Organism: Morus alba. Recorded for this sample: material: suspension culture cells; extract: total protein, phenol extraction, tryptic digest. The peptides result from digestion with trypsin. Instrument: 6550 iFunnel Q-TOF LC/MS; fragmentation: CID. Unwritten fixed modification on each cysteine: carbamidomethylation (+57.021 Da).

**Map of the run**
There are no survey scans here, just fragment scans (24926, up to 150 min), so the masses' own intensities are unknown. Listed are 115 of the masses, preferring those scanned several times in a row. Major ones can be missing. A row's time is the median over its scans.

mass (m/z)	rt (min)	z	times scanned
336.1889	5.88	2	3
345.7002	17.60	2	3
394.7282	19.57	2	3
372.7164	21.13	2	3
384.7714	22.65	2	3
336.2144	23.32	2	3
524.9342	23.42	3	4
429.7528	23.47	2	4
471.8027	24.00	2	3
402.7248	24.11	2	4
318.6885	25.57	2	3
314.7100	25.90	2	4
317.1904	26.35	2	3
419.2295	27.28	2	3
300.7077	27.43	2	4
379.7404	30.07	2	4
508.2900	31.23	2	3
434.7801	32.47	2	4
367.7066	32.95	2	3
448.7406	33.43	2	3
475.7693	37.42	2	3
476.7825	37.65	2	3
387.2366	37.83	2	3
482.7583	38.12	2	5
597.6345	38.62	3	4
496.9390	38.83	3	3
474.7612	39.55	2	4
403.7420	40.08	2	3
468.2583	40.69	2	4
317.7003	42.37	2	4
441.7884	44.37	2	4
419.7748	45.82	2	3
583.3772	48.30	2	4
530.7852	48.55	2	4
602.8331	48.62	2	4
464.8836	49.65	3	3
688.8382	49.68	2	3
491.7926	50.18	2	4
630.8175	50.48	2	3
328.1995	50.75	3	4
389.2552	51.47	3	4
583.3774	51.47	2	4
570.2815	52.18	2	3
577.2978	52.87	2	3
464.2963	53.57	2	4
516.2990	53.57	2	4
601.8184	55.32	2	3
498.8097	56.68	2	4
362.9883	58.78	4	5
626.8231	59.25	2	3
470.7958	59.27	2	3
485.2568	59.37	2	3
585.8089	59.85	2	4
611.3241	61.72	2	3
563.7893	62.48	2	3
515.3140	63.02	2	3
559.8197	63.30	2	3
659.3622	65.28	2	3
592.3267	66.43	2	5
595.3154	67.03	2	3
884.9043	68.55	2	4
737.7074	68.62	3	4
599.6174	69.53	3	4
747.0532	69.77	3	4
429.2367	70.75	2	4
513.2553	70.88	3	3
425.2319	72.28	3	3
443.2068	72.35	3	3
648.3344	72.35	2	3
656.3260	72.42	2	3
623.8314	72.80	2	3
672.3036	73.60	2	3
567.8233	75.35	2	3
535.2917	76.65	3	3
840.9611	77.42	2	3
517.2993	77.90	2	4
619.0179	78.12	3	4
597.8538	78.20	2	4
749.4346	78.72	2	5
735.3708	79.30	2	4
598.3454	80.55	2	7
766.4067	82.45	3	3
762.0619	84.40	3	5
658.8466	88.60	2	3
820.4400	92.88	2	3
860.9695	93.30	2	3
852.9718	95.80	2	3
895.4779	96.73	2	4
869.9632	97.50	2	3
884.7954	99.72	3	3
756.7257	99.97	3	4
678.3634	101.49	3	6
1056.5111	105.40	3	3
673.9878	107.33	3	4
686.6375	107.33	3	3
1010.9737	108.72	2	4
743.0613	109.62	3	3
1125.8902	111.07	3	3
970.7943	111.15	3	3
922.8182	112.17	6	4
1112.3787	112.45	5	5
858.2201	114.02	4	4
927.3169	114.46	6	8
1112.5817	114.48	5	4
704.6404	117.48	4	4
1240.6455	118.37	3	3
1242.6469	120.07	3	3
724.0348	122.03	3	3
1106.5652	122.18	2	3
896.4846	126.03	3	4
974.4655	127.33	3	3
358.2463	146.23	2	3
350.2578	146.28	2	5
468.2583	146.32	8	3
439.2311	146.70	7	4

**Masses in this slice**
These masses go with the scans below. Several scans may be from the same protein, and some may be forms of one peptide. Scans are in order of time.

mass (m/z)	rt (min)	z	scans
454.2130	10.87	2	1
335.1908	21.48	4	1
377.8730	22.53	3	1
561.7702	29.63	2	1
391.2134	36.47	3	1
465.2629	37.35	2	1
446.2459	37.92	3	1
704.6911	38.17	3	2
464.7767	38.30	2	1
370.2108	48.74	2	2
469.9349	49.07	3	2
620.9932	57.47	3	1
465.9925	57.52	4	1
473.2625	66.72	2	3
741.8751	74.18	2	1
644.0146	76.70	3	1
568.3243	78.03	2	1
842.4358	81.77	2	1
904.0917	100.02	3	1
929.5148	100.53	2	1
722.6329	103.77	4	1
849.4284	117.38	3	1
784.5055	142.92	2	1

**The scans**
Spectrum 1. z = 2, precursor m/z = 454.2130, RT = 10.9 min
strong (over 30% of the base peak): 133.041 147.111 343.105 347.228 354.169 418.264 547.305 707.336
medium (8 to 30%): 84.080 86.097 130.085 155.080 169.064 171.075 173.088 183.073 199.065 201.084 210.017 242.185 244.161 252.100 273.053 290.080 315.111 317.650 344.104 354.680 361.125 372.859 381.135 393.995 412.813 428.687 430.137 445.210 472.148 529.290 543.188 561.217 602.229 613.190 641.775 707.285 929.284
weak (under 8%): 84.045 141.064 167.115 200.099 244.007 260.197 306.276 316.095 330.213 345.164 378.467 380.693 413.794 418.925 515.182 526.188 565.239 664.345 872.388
Possible peptides:
#1 EACEASLK | firm
Protein: NADP-dependent oxidoreductase domain-containing protein (L484_022319, W9QJ44, Morus notabilis)
Peaks accounted for:
133.041 immonium C(cam)
418.264 y4
547.305 y5
343.105 b3-H2O
347.228 y3
707.336 y6
354.169 y6++
147.111 y1
290.080 int. CE
472.148 b4-H2O
445.210 precursor-H2O++
183.073 b2-H2O
361.125 b3
130.085 y1-NH3
84.080 immonium K-NH3
543.188 b5-H2O
529.290 y5-H2O
242.185 y2-H2O
86.097 immonium L/I
201.084 b2
380.693 y7-H2O++
260.197 y2
84.045 immonium E-H2O
345.164 y6-H2O++

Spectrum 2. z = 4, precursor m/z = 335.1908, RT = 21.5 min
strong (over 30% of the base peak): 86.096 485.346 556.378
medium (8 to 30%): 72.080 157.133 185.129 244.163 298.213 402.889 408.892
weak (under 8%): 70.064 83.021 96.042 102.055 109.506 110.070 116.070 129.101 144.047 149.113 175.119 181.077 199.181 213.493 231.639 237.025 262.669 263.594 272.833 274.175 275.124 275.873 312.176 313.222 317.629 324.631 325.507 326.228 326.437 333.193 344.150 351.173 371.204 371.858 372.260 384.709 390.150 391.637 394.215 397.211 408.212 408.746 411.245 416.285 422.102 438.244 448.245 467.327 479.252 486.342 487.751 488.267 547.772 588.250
Possible peptides:
#1 ILHHSPELVHR | firm
Protein: Putative G3BP-like protein (L484_019077, W9S1W5, Morus notabilis)
Peaks accounted for:
86.096 immonium L/I
408.892 y10+++
72.080 immonium V
199.181 a2
411.245 y3
102.055 immonium E
312.176 y2
110.070 immonium H
262.669 y4++
547.772 y9-NH3++
70.064 immonium P
175.119 y1
325.507 y8+++
479.252 y8-NH3++
394.215 y3-NH3
371.204 y9+++

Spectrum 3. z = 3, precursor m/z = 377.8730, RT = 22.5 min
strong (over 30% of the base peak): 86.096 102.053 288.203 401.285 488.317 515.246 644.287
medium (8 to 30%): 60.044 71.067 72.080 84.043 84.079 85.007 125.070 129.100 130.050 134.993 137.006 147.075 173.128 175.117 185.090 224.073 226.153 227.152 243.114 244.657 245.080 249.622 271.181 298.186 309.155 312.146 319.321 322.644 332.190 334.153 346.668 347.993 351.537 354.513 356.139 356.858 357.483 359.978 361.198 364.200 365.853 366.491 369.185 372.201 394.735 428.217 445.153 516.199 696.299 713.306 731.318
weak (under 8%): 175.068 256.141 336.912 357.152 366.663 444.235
Possible peptides:
#1 KPSSDESLLR | firm
Protein: Mitochondrial glycoprotein (L484_009891, W9S1Z5, Morus notabilis)
Peaks accounted for:
288.203 y2
488.317 y4
86.096 immonium L/I
401.285 y3
515.246 b5
644.287 b6
175.117 y1
731.318 b7
60.044 immonium S
713.306 b7-H2O
226.153 b2
84.043 immonium E-H2O
372.201 precursor-NH3+++
322.644 b6++
271.181 y2-NH3
185.090 int. PS
357.152 b7-H2O++

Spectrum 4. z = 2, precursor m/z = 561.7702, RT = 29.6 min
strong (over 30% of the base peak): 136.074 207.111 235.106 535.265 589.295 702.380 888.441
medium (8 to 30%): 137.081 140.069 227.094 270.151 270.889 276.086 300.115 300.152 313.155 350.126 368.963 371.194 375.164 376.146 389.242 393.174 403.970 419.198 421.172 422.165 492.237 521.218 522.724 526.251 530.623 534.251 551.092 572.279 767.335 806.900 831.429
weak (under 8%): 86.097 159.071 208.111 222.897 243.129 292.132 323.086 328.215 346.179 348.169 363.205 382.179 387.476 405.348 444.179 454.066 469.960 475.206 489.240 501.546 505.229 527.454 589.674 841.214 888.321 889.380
Possible peptides:
#1 AYGELPESTR | good
Protein: Eukaryotic translation initiation factor 4C (L484_004042, W9RA44, Morus notabilis)
Peaks accounted for:
207.111 a2
589.295 y5
235.106 b2
136.074 immonium Y
702.380 y6
888.441 y8
421.172 b4
492.237 y4
393.174 a4
831.429 y7
526.251 y9++
534.251 b5
572.279 y5-NH3
86.097 immonium L/I
208.111 a2 isotope
363.205 y3
475.206 y4-NH3
292.132 b3

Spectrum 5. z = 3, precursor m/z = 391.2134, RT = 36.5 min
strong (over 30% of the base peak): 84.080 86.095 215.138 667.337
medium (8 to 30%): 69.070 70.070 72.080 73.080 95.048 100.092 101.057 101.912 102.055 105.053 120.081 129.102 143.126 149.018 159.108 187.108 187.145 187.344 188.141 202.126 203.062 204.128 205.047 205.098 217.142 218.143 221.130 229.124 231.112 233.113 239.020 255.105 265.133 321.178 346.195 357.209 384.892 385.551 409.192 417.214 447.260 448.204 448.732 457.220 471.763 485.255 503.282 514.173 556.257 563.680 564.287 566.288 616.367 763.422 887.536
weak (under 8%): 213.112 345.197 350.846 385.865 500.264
Possible peptides:
#1 DRHFLENLK | good
Protein: arginase (L484_025588, W9RJ66, Morus notabilis)
Peaks accounted for:
86.095 immonium L/I
84.080 immonium K-NH3
448.204 b7-NH3++
205.098 b3++
409.192 b3
503.282 y4
763.422 y6
129.102 y1-H2O
616.367 y5
102.055 immonium E
556.257 b4
120.081 immonium F
255.105 b2-NH3
357.209 y3-NH3

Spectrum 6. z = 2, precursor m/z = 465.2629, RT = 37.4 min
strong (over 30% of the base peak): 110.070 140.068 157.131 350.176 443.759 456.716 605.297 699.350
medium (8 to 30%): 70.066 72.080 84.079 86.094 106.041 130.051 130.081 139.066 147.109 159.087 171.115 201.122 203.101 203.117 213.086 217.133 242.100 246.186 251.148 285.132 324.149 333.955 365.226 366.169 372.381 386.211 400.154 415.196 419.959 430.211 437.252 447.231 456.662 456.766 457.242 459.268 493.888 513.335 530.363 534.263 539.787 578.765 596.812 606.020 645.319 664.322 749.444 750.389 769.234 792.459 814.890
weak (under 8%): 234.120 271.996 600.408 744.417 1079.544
Possible peptides:
#1 HFDLK(+43.01)VK | speculative
Protein: Glyceraldehyde-3-phosphate dehydrogenase (L484_006912, W9SF99, Morus notabilis), if the peptide is right
Peaks accounted for:
110.070 immonium H
86.094 immonium L/I
72.080 immonium V
285.132 b2
147.109 y1
246.186 y2
513.335 y4-NH3
792.459 y6
530.363 y4
400.154 b3

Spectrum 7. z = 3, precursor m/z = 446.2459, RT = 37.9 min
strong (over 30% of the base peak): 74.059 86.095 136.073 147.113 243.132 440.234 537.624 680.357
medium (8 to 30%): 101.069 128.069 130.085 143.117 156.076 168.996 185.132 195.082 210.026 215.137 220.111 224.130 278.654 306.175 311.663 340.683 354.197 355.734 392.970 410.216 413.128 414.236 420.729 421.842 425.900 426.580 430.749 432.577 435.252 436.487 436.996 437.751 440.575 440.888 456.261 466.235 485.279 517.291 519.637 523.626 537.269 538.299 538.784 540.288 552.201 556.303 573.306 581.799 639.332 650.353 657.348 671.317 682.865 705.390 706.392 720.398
Possible peptides:
#1 LEK(+43.01)AATYEQIK | fair
#2 (+43.01)-LEKAATYEQIK | speculative
Protein: Glyceraldehyde-3-phosphate dehydrogenase (L484_006912, W9SF99, Morus notabilis), if the peptide is right
Peaks accounted for (top candidate):
86.095 immonium L/I
440.234 precursor-H2O+++
74.059 y1++
680.357 y5
243.132 b2
136.073 immonium Y
147.113 y1
517.291 y4
414.236 b3
340.683 y5++
215.137 a2
639.332 b6-H2O
538.299 b5-H2O
130.085 y1-NH3
538.784 y9-H2O++
556.303 b5
466.235 b8-H2O++
485.279 b4
657.348 b6
278.654 b5++
101.069 immonium Q

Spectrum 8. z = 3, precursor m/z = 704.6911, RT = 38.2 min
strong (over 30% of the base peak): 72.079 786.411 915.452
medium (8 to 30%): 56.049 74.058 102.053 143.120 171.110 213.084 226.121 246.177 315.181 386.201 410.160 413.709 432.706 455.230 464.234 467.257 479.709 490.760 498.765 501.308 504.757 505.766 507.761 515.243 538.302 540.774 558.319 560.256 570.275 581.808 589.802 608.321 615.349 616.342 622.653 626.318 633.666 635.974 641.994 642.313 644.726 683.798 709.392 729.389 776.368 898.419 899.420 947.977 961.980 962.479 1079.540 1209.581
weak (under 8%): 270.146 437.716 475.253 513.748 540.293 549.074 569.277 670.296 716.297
Possible peptides: unknown

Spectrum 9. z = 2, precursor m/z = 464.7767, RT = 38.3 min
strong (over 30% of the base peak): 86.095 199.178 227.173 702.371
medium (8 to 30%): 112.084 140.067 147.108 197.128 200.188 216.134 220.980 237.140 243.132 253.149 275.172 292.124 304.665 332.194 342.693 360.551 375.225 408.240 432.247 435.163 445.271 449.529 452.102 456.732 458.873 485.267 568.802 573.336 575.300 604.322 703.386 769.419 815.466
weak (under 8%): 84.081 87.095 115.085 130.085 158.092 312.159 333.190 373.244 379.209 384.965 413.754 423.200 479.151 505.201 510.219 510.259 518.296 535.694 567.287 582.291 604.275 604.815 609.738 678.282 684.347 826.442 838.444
Possible peptides:
#1 LLEQLGAGK | firm
Protein: UspA domain-containing protein (L484_026631, W9SCL4, Morus notabilis)
Peaks accounted for:
86.095 immonium L/I
199.178 a2
702.371 y7
227.173 b2
573.336 y6
815.466 y8
243.132 int. LE
445.271 y5
342.693 y7-H2O++
332.194 y4
275.172 y3
408.240 y8++
84.081 immonium K-NH3
130.085 y1-NH3

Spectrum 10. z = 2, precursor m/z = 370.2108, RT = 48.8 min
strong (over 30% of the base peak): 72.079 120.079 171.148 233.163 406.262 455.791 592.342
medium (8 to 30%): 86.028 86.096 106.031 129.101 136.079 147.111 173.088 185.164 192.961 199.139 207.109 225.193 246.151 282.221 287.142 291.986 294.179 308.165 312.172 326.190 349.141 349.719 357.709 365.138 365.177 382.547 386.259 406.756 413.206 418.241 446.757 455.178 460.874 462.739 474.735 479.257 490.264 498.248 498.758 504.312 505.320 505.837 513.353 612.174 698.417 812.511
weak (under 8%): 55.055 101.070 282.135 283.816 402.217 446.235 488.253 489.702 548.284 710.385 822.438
Possible peptides: unknown

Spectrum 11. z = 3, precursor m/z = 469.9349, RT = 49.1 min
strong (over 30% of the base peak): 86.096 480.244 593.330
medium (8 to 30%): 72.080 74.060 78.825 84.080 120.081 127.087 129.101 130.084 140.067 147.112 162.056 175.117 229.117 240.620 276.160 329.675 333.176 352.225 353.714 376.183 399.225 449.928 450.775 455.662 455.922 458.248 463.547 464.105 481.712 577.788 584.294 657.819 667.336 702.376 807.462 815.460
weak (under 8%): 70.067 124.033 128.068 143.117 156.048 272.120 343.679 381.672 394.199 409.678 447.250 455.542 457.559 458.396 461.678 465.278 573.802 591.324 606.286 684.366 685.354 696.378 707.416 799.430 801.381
Possible peptides:
#1 VKDEKTLLFGEK selected as M+1 | firm
Protein: Glyceraldehyde-3-phosphate dehydrogenase (L484_006912, W9SF99, Morus notabilis)
Peaks accounted for:
86.096 immonium L/I
480.244 y4
593.330 y5
333.176 y3
120.081 immonium F
399.225 b7-NH3++
72.080 immonium V
353.714 y6++
129.101 y1-H2O
84.080 immonium K-NH3
74.060 y1++
147.112 y1
130.084 y1-NH3
276.160 y2
807.462 y7
684.366 b6-NH3

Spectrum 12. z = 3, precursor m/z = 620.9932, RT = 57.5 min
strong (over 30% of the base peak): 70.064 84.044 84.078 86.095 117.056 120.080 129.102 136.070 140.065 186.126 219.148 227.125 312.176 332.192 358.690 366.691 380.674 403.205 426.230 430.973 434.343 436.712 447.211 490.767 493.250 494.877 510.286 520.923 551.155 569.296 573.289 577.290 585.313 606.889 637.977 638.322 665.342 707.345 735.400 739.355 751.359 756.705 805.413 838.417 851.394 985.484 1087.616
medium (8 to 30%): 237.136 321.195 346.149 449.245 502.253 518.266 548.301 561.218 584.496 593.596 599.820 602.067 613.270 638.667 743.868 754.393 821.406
Possible peptides:
#1 KGCTPSQLALAWVHHR | good
Protein: NADP-dependent oxidoreductase domain-containing protein (L484_022319, W9QJ44, Morus notabilis)
Peaks accounted for:
86.095 immonium L/I
186.126 b2
84.044 immonium Q-NH3
70.064 immonium P
436.712 b8++
403.205 y6++
838.417 y14++
312.176 y2
805.413 y6
613.270 b6-H2O
449.245 y3
548.301 y4
346.149 b3

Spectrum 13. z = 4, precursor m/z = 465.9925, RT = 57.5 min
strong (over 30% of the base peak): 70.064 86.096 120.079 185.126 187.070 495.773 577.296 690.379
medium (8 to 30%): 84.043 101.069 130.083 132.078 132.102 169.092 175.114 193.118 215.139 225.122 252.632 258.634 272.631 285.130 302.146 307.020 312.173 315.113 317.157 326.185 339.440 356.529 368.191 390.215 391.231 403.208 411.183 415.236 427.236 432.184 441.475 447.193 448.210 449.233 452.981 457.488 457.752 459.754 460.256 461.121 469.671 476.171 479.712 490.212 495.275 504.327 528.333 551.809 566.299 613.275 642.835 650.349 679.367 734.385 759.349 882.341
Possible peptides:
#1 KGCTPSQLALAWVHHR | good
Protein: NADP-dependent oxidoreductase domain-containing protein (L484_022319, W9QJ44, Morus notabilis)
Peaks accounted for:
86.096 immonium L/I
70.064 immonium P
84.043 immonium Q-NH3
495.275 y8++
551.809 y9++
225.122 y3++
759.349 b7
447.193 b4
403.208 y6++
460.256 y7++ isotope
459.754 y7++
613.275 b6-H2O
312.173 y2
734.385 y5
650.349 y11-H2O++
272.631 b5++
449.233 y3

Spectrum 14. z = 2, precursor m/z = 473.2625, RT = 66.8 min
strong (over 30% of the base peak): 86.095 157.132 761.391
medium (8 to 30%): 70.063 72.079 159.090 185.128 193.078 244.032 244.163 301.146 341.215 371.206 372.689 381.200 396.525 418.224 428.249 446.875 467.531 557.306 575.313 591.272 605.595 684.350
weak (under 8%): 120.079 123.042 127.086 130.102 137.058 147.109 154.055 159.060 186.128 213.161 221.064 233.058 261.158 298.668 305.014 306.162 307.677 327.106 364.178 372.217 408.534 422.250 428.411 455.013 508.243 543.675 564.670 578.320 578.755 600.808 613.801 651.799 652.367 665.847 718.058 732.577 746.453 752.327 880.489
Possible peptides:
#1 ALWFSPPK | firm
Protein: 2-oxoadipate dioxygenase/decarboxylase (L484_021088, W9R1L8, Morus notabilis)
Peaks accounted for:
157.132 a2
761.391 y6
86.095 immonium L/I
372.689 y6-NH3++
185.128 b2
159.090 immonium W
381.200 y6++
341.215 y3
70.063 immonium P
371.206 b3
428.249 y4
684.350 b6-H2O
575.313 y5
557.306 y5-H2O
244.163 y2
120.079 immonium F
147.109 y1

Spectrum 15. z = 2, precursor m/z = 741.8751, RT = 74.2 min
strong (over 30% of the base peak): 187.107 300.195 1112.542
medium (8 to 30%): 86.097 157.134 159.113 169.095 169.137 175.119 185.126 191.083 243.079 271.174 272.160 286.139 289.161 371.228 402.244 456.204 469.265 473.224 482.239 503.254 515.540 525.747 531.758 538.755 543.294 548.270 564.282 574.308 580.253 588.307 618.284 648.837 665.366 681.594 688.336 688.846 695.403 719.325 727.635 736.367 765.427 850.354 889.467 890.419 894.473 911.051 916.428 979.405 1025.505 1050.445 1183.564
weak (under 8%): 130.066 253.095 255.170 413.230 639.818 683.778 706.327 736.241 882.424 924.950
Possible peptides:
#1 SVLASMETVYLNR | good
Protein: 2-oxoadipate dioxygenase/decarboxylase (L484_021088, W9R1L8, Morus notabilis)
Peaks accounted for:
187.107 b2
300.195 b3
1112.542 y9
765.427 y6
159.113 a2
894.473 y7
86.097 immonium L/I
1183.564 y10
371.228 b4
648.837 y11++
402.244 y3
548.270 y9-NH3++
289.161 y2
272.160 int. LAS
1025.505 y8
175.119 y1
169.095 b2-H2O
639.818 y11-H2O++

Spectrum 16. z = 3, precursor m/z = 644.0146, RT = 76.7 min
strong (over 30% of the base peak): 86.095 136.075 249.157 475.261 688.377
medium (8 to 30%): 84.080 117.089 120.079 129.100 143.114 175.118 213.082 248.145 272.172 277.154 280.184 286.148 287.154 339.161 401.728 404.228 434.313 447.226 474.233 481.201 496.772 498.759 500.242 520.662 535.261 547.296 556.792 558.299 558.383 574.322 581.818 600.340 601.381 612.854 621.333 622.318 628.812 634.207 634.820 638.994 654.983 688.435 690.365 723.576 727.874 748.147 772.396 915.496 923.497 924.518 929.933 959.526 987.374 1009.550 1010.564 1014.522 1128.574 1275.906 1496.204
Possible peptides:
#1 APFTQGLGLENINVATQR selected as M+1 | good
Protein: dihydrolipoyl dehydrogenase (L484_007729, W9QVW5, Morus notabilis)
Peaks accounted for:
86.095 immonium L/I
688.377 y6
475.261 y4
404.228 y3
574.322 y5
1128.574 b11
474.233 int. PFTQ
1014.522 b10
175.118 y1
120.079 immonium F
772.396 b8
915.496 y8
286.148 y2-NH3

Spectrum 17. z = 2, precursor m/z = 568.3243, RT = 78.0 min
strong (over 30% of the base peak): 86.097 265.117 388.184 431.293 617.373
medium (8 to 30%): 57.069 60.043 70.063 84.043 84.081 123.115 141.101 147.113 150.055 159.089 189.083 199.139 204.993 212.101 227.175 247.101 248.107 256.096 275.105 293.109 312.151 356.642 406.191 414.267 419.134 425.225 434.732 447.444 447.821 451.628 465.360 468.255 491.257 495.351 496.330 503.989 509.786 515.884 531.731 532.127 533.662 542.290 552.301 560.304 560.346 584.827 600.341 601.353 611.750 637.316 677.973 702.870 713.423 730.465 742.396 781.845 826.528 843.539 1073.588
Possible peptides:
#1 EYLLWLK(+43.01)K | fair
#2 EYLLWLKK(+43.01) | speculative
Protein: Mitochondrial glycoprotein (L484_009891, W9S1Z5, Morus notabilis)
Peaks accounted for (top candidate):
86.097 immonium L/I
617.373 y4
265.117 a2
431.293 y3
388.184 b3-H2O
293.109 b2
147.113 y1
84.081 immonium K-NH3
406.191 b3
600.341 y4-NH3
730.465 y5
843.539 y6
414.267 y3-NH3
84.043 immonium E-H2O
159.089 immonium W
826.528 y6-NH3
713.423 y5-NH3
275.105 b2-H2O

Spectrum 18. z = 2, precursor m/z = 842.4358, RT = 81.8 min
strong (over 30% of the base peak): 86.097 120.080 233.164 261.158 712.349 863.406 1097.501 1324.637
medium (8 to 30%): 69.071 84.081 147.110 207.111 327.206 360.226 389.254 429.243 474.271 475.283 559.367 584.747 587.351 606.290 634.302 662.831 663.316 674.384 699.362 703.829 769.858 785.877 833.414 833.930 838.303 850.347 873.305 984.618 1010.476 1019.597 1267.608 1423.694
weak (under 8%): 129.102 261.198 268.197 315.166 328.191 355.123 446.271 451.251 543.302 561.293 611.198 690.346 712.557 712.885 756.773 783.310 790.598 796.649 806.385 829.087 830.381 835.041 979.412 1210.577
Possible peptides:
#1 LFVGGLSFGTDDQSLK | firm
Protein: Glycine-rich RNA-binding protein 2 (L484_002067, W9R7J8, Morus notabilis)
Peaks accounted for:
261.158 b2
233.164 a2
1097.501 y10
86.097 immonium L/I
120.080 immonium F
712.349 y14++
1324.637 y13
863.406 y8
1010.476 y9
674.384 b7
1423.694 y14
1267.608 y12
475.283 y4
360.226 b3
84.081 immonium K-NH3
147.110 y1
587.351 b6
785.877 y15++
474.271 b5
703.829 y14-NH3++
634.302 y12++
833.414 precursor-H2O++
806.385 y7
1210.577 y11
446.271 a5
129.102 y1-H2O
315.166 int. GGLS

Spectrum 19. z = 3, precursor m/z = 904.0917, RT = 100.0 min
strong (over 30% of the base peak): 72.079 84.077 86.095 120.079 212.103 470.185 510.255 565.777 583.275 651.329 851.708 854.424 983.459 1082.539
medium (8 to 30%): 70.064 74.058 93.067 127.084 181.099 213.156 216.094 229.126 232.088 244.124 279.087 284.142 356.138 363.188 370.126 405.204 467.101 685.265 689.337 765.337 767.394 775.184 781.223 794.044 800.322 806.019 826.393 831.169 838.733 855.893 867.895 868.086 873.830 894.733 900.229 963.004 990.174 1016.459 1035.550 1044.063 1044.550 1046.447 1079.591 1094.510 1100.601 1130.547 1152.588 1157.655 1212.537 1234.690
Possible peptides:
#1 NPEEIPWGESGADFVVESTGVFTDK | good
Protein: Glyceraldehyde-3-phosphate dehydrogenase (L484_006912, W9SF99, Morus notabilis)
Peaks accounted for:
72.079 immonium V
120.079 immonium F
583.275 b5
1082.539 y10
470.185 b4
854.424 y8
983.459 y9
86.095 immonium L/I
510.255 y4
212.103 b2
363.188 y3
767.394 y7
70.064 immonium P

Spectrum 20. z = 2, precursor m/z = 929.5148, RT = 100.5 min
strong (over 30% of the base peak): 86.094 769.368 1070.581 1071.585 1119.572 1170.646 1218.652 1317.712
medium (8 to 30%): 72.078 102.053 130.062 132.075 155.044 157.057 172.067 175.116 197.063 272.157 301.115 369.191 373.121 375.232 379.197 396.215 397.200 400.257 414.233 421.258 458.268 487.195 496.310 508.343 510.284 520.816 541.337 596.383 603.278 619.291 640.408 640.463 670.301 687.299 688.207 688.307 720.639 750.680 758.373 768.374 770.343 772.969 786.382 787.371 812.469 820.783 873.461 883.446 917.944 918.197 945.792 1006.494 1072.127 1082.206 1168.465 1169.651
Possible peptides:
#1 LLSNLVVLDGEGNLFVR | good
Protein: Activator of 90 kDa heat shock protein ATPase-1-like protein (L484_028032, W9SFX3, Morus notabilis)
Peaks accounted for:
1218.652 y11
1119.572 y10
86.094 immonium L/I
1317.712 y12
301.115 int. EGN
421.258 y3
640.408 b6
175.116 y1
72.078 immonium V
873.461 y8-H2O
1006.494 y9
541.337 b5
414.233 int. SNLV

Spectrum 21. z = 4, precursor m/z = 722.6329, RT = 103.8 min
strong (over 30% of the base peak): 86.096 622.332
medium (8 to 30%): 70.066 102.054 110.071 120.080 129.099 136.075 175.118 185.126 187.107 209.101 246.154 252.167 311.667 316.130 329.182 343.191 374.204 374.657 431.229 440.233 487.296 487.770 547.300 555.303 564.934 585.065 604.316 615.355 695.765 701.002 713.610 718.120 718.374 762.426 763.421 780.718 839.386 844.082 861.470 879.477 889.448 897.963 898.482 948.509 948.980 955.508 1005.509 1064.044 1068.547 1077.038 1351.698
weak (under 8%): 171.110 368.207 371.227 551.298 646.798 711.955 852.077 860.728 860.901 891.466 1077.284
Possible peptides:
#1 HAALASALGSLTWEKPLYSEFQQLAR | firm
Protein: 2-oxoadipate dioxygenase/decarboxylase (L484_021088, W9R1L8, Morus notabilis)
Peaks accounted for:
86.096 immonium L/I
622.332 b7
487.296 y4
615.355 y5
120.080 immonium F
316.130 int. WE
136.075 immonium Y
175.118 y1
311.667 b7++
718.374 y18+++
440.233 b10++
897.963 y14++
1077.038 y18++
374.204 int. PLY
102.054 immonium E
955.508 b18++
1351.698 y11
487.770 b11-H2O++
70.066 immonium P
431.229 b10-H2O++
718.120 precursor-H2O++++
1068.547 y18-NH3++
879.477 b10
209.101 b2
547.300 b12++
889.448 y14-NH3++
246.154 y2
861.470 b10-H2O
329.182 int. SALG
762.426 y6
110.071 immonium H
604.316 b7-H2O
185.126 int. AL
368.207 b8++
371.227 int. LGSL
551.298 b6
891.466 y7

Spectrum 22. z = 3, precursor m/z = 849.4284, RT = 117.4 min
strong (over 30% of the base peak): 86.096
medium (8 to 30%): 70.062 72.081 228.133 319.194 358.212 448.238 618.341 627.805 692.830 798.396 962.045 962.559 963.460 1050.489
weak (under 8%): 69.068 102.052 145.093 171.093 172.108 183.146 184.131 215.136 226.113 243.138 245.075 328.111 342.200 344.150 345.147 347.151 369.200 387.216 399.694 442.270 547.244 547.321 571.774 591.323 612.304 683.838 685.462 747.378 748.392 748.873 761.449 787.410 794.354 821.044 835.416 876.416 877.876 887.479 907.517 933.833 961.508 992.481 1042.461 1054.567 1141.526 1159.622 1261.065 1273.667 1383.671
Possible peptides:
#1 NLDQDIVDEVIEISSEEAVETAK | good
Protein: Cysteine synthase (L484_020384, W9RQQ6, Morus notabilis)
Peaks accounted for:
86.096 immonium L/I
72.081 immonium V
448.238 y4
1050.489 y10
798.396 b7
963.460 y9
228.133 b2
319.194 y3
618.341 y6
747.378 y7
876.416 y8
245.075 int. DE
1042.461 b9
1141.526 b10
1383.671 b12
342.200 int. EVI

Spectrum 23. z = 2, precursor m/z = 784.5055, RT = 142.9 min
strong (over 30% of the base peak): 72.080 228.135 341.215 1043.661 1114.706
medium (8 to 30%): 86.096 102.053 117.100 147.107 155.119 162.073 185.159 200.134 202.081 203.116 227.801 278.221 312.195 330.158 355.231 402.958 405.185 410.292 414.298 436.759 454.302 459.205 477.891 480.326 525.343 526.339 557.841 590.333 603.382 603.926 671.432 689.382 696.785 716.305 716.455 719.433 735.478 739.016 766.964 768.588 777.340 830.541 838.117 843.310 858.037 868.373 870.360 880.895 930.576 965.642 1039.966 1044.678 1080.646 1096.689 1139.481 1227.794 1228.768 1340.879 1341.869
Possible peptides:
#1 VQLLALTLLETIIK | firm
Protein: E2 ubiquitin-conjugating enzyme (L484_007261, W9RCE6, Morus notabilis)
Peaks accounted for:
228.135 b2
341.215 b3
72.080 immonium V
1043.661 y9
1114.706 y10
930.576 y8
86.096 immonium L/I
454.302 b4
1227.794 y11
603.382 y5
1340.879 y12
716.455 y6
965.642 b9
1096.689 y10-H2O
525.343 b5

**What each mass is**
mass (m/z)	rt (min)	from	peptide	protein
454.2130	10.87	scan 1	EACEASLK	NADP-dependent oxidoreductase domain-containing protein (W9QJ44)
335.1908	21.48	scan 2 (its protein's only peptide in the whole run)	ILHHSPELVHR	Putative G3BP-like protein (W9S1W5) (rests on one peptide)
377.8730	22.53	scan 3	KPSSDESLLR	Mitochondrial glycoprotein (W9S1Z5)
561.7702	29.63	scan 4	AYGELPESTR	Eukaryotic translation initiation factor 4C (W9RA44)
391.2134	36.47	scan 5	DRHFLENLK	arginase (W9RJ66)
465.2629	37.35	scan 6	HFDLK(+43.01)VK (only a guess)	Glyceraldehyde-3-phosphate dehydrogenase (W9SF99), if the peptide is right
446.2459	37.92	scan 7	LEK(+43.01)AATYEQIK (uncertain)	Glyceraldehyde-3-phosphate dehydrogenase (W9SF99), if the peptide is right
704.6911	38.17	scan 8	unknown	-
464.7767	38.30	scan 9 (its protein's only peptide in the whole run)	LLEQLGAGK	UspA domain-containing protein (W9SCL4) (rests on one peptide)
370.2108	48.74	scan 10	unknown	-
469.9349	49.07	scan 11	VKDEKTLLFGEK selected as M+1	Glyceraldehyde-3-phosphate dehydrogenase (W9SF99)
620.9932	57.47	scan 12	KGCTPSQLALAWVHHR	NADP-dependent oxidoreductase domain-containing protein (W9QJ44)
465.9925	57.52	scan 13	KGCTPSQLALAWVHHR	NADP-dependent oxidoreductase domain-containing protein (W9QJ44)
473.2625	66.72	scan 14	ALWFSPPK	2-oxoadipate dioxygenase/decarboxylase (W9R1L8)
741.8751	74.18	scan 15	SVLASMETVYLNR	2-oxoadipate dioxygenase/decarboxylase (W9R1L8)
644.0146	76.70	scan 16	APFTQGLGLENINVATQR selected as M+1	dihydrolipoyl dehydrogenase (W9QVW5)
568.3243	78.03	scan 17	EYLLWLK(+43.01)K (site uncertain)	Mitochondrial glycoprotein (W9S1Z5)
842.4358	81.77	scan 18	LFVGGLSFGTDDQSLK	Glycine-rich RNA-binding protein 2 (W9R7J8)
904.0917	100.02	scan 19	NPEEIPWGESGADFVVESTGVFTDK	Glyceraldehyde-3-phosphate dehydrogenase (W9SF99)
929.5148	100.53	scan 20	LLSNLVVLDGEGNLFVR	Activator of 90 kDa heat shock protein ATPase-1-like protein (W9SFX3)
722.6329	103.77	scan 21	HAALASALGSLTWEKPLYSEFQQLAR	2-oxoadipate dioxygenase/decarboxylase (W9R1L8)
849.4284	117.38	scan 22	NLDQDIVDEVIEISSEEAVETAK	Cysteine synthase (W9RQQ6)
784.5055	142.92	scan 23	VQLLALTLLETIIK	E2 ubiquitin-conjugating enzyme (W9RCE6)

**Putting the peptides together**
- Scans 1, 12 and 13: 2 peptides of NADP-dependent oxidoreductase domain-containing protein (L484_022319, W9QJ44, Morus notabilis). These scans cover residues 111-118 and 261-276 of its 344 residues.
- Scans 3 and 17: 2 peptides of Mitochondrial glycoprotein (L484_009891, W9S1Z5, Morus notabilis). These scans cover residues 67-76 and 244-251 of its 258 residues.
- Scans 11 and 19: 2 peptides of Glyceraldehyde-3-phosphate dehydrogenase (L484_006912, W9SF99, Morus notabilis). These scans cover residues 75-86 and 95-119 of its 349 residues. Scans 6 and 7 may belong here too.
- Scans 14, 15 and 21: 3 peptides of 2-oxoadipate dioxygenase/decarboxylase (L484_021088, W9R1L8, Morus notabilis). These scans cover residues 36-48, 111-118 and 166-191 of its 329 residues.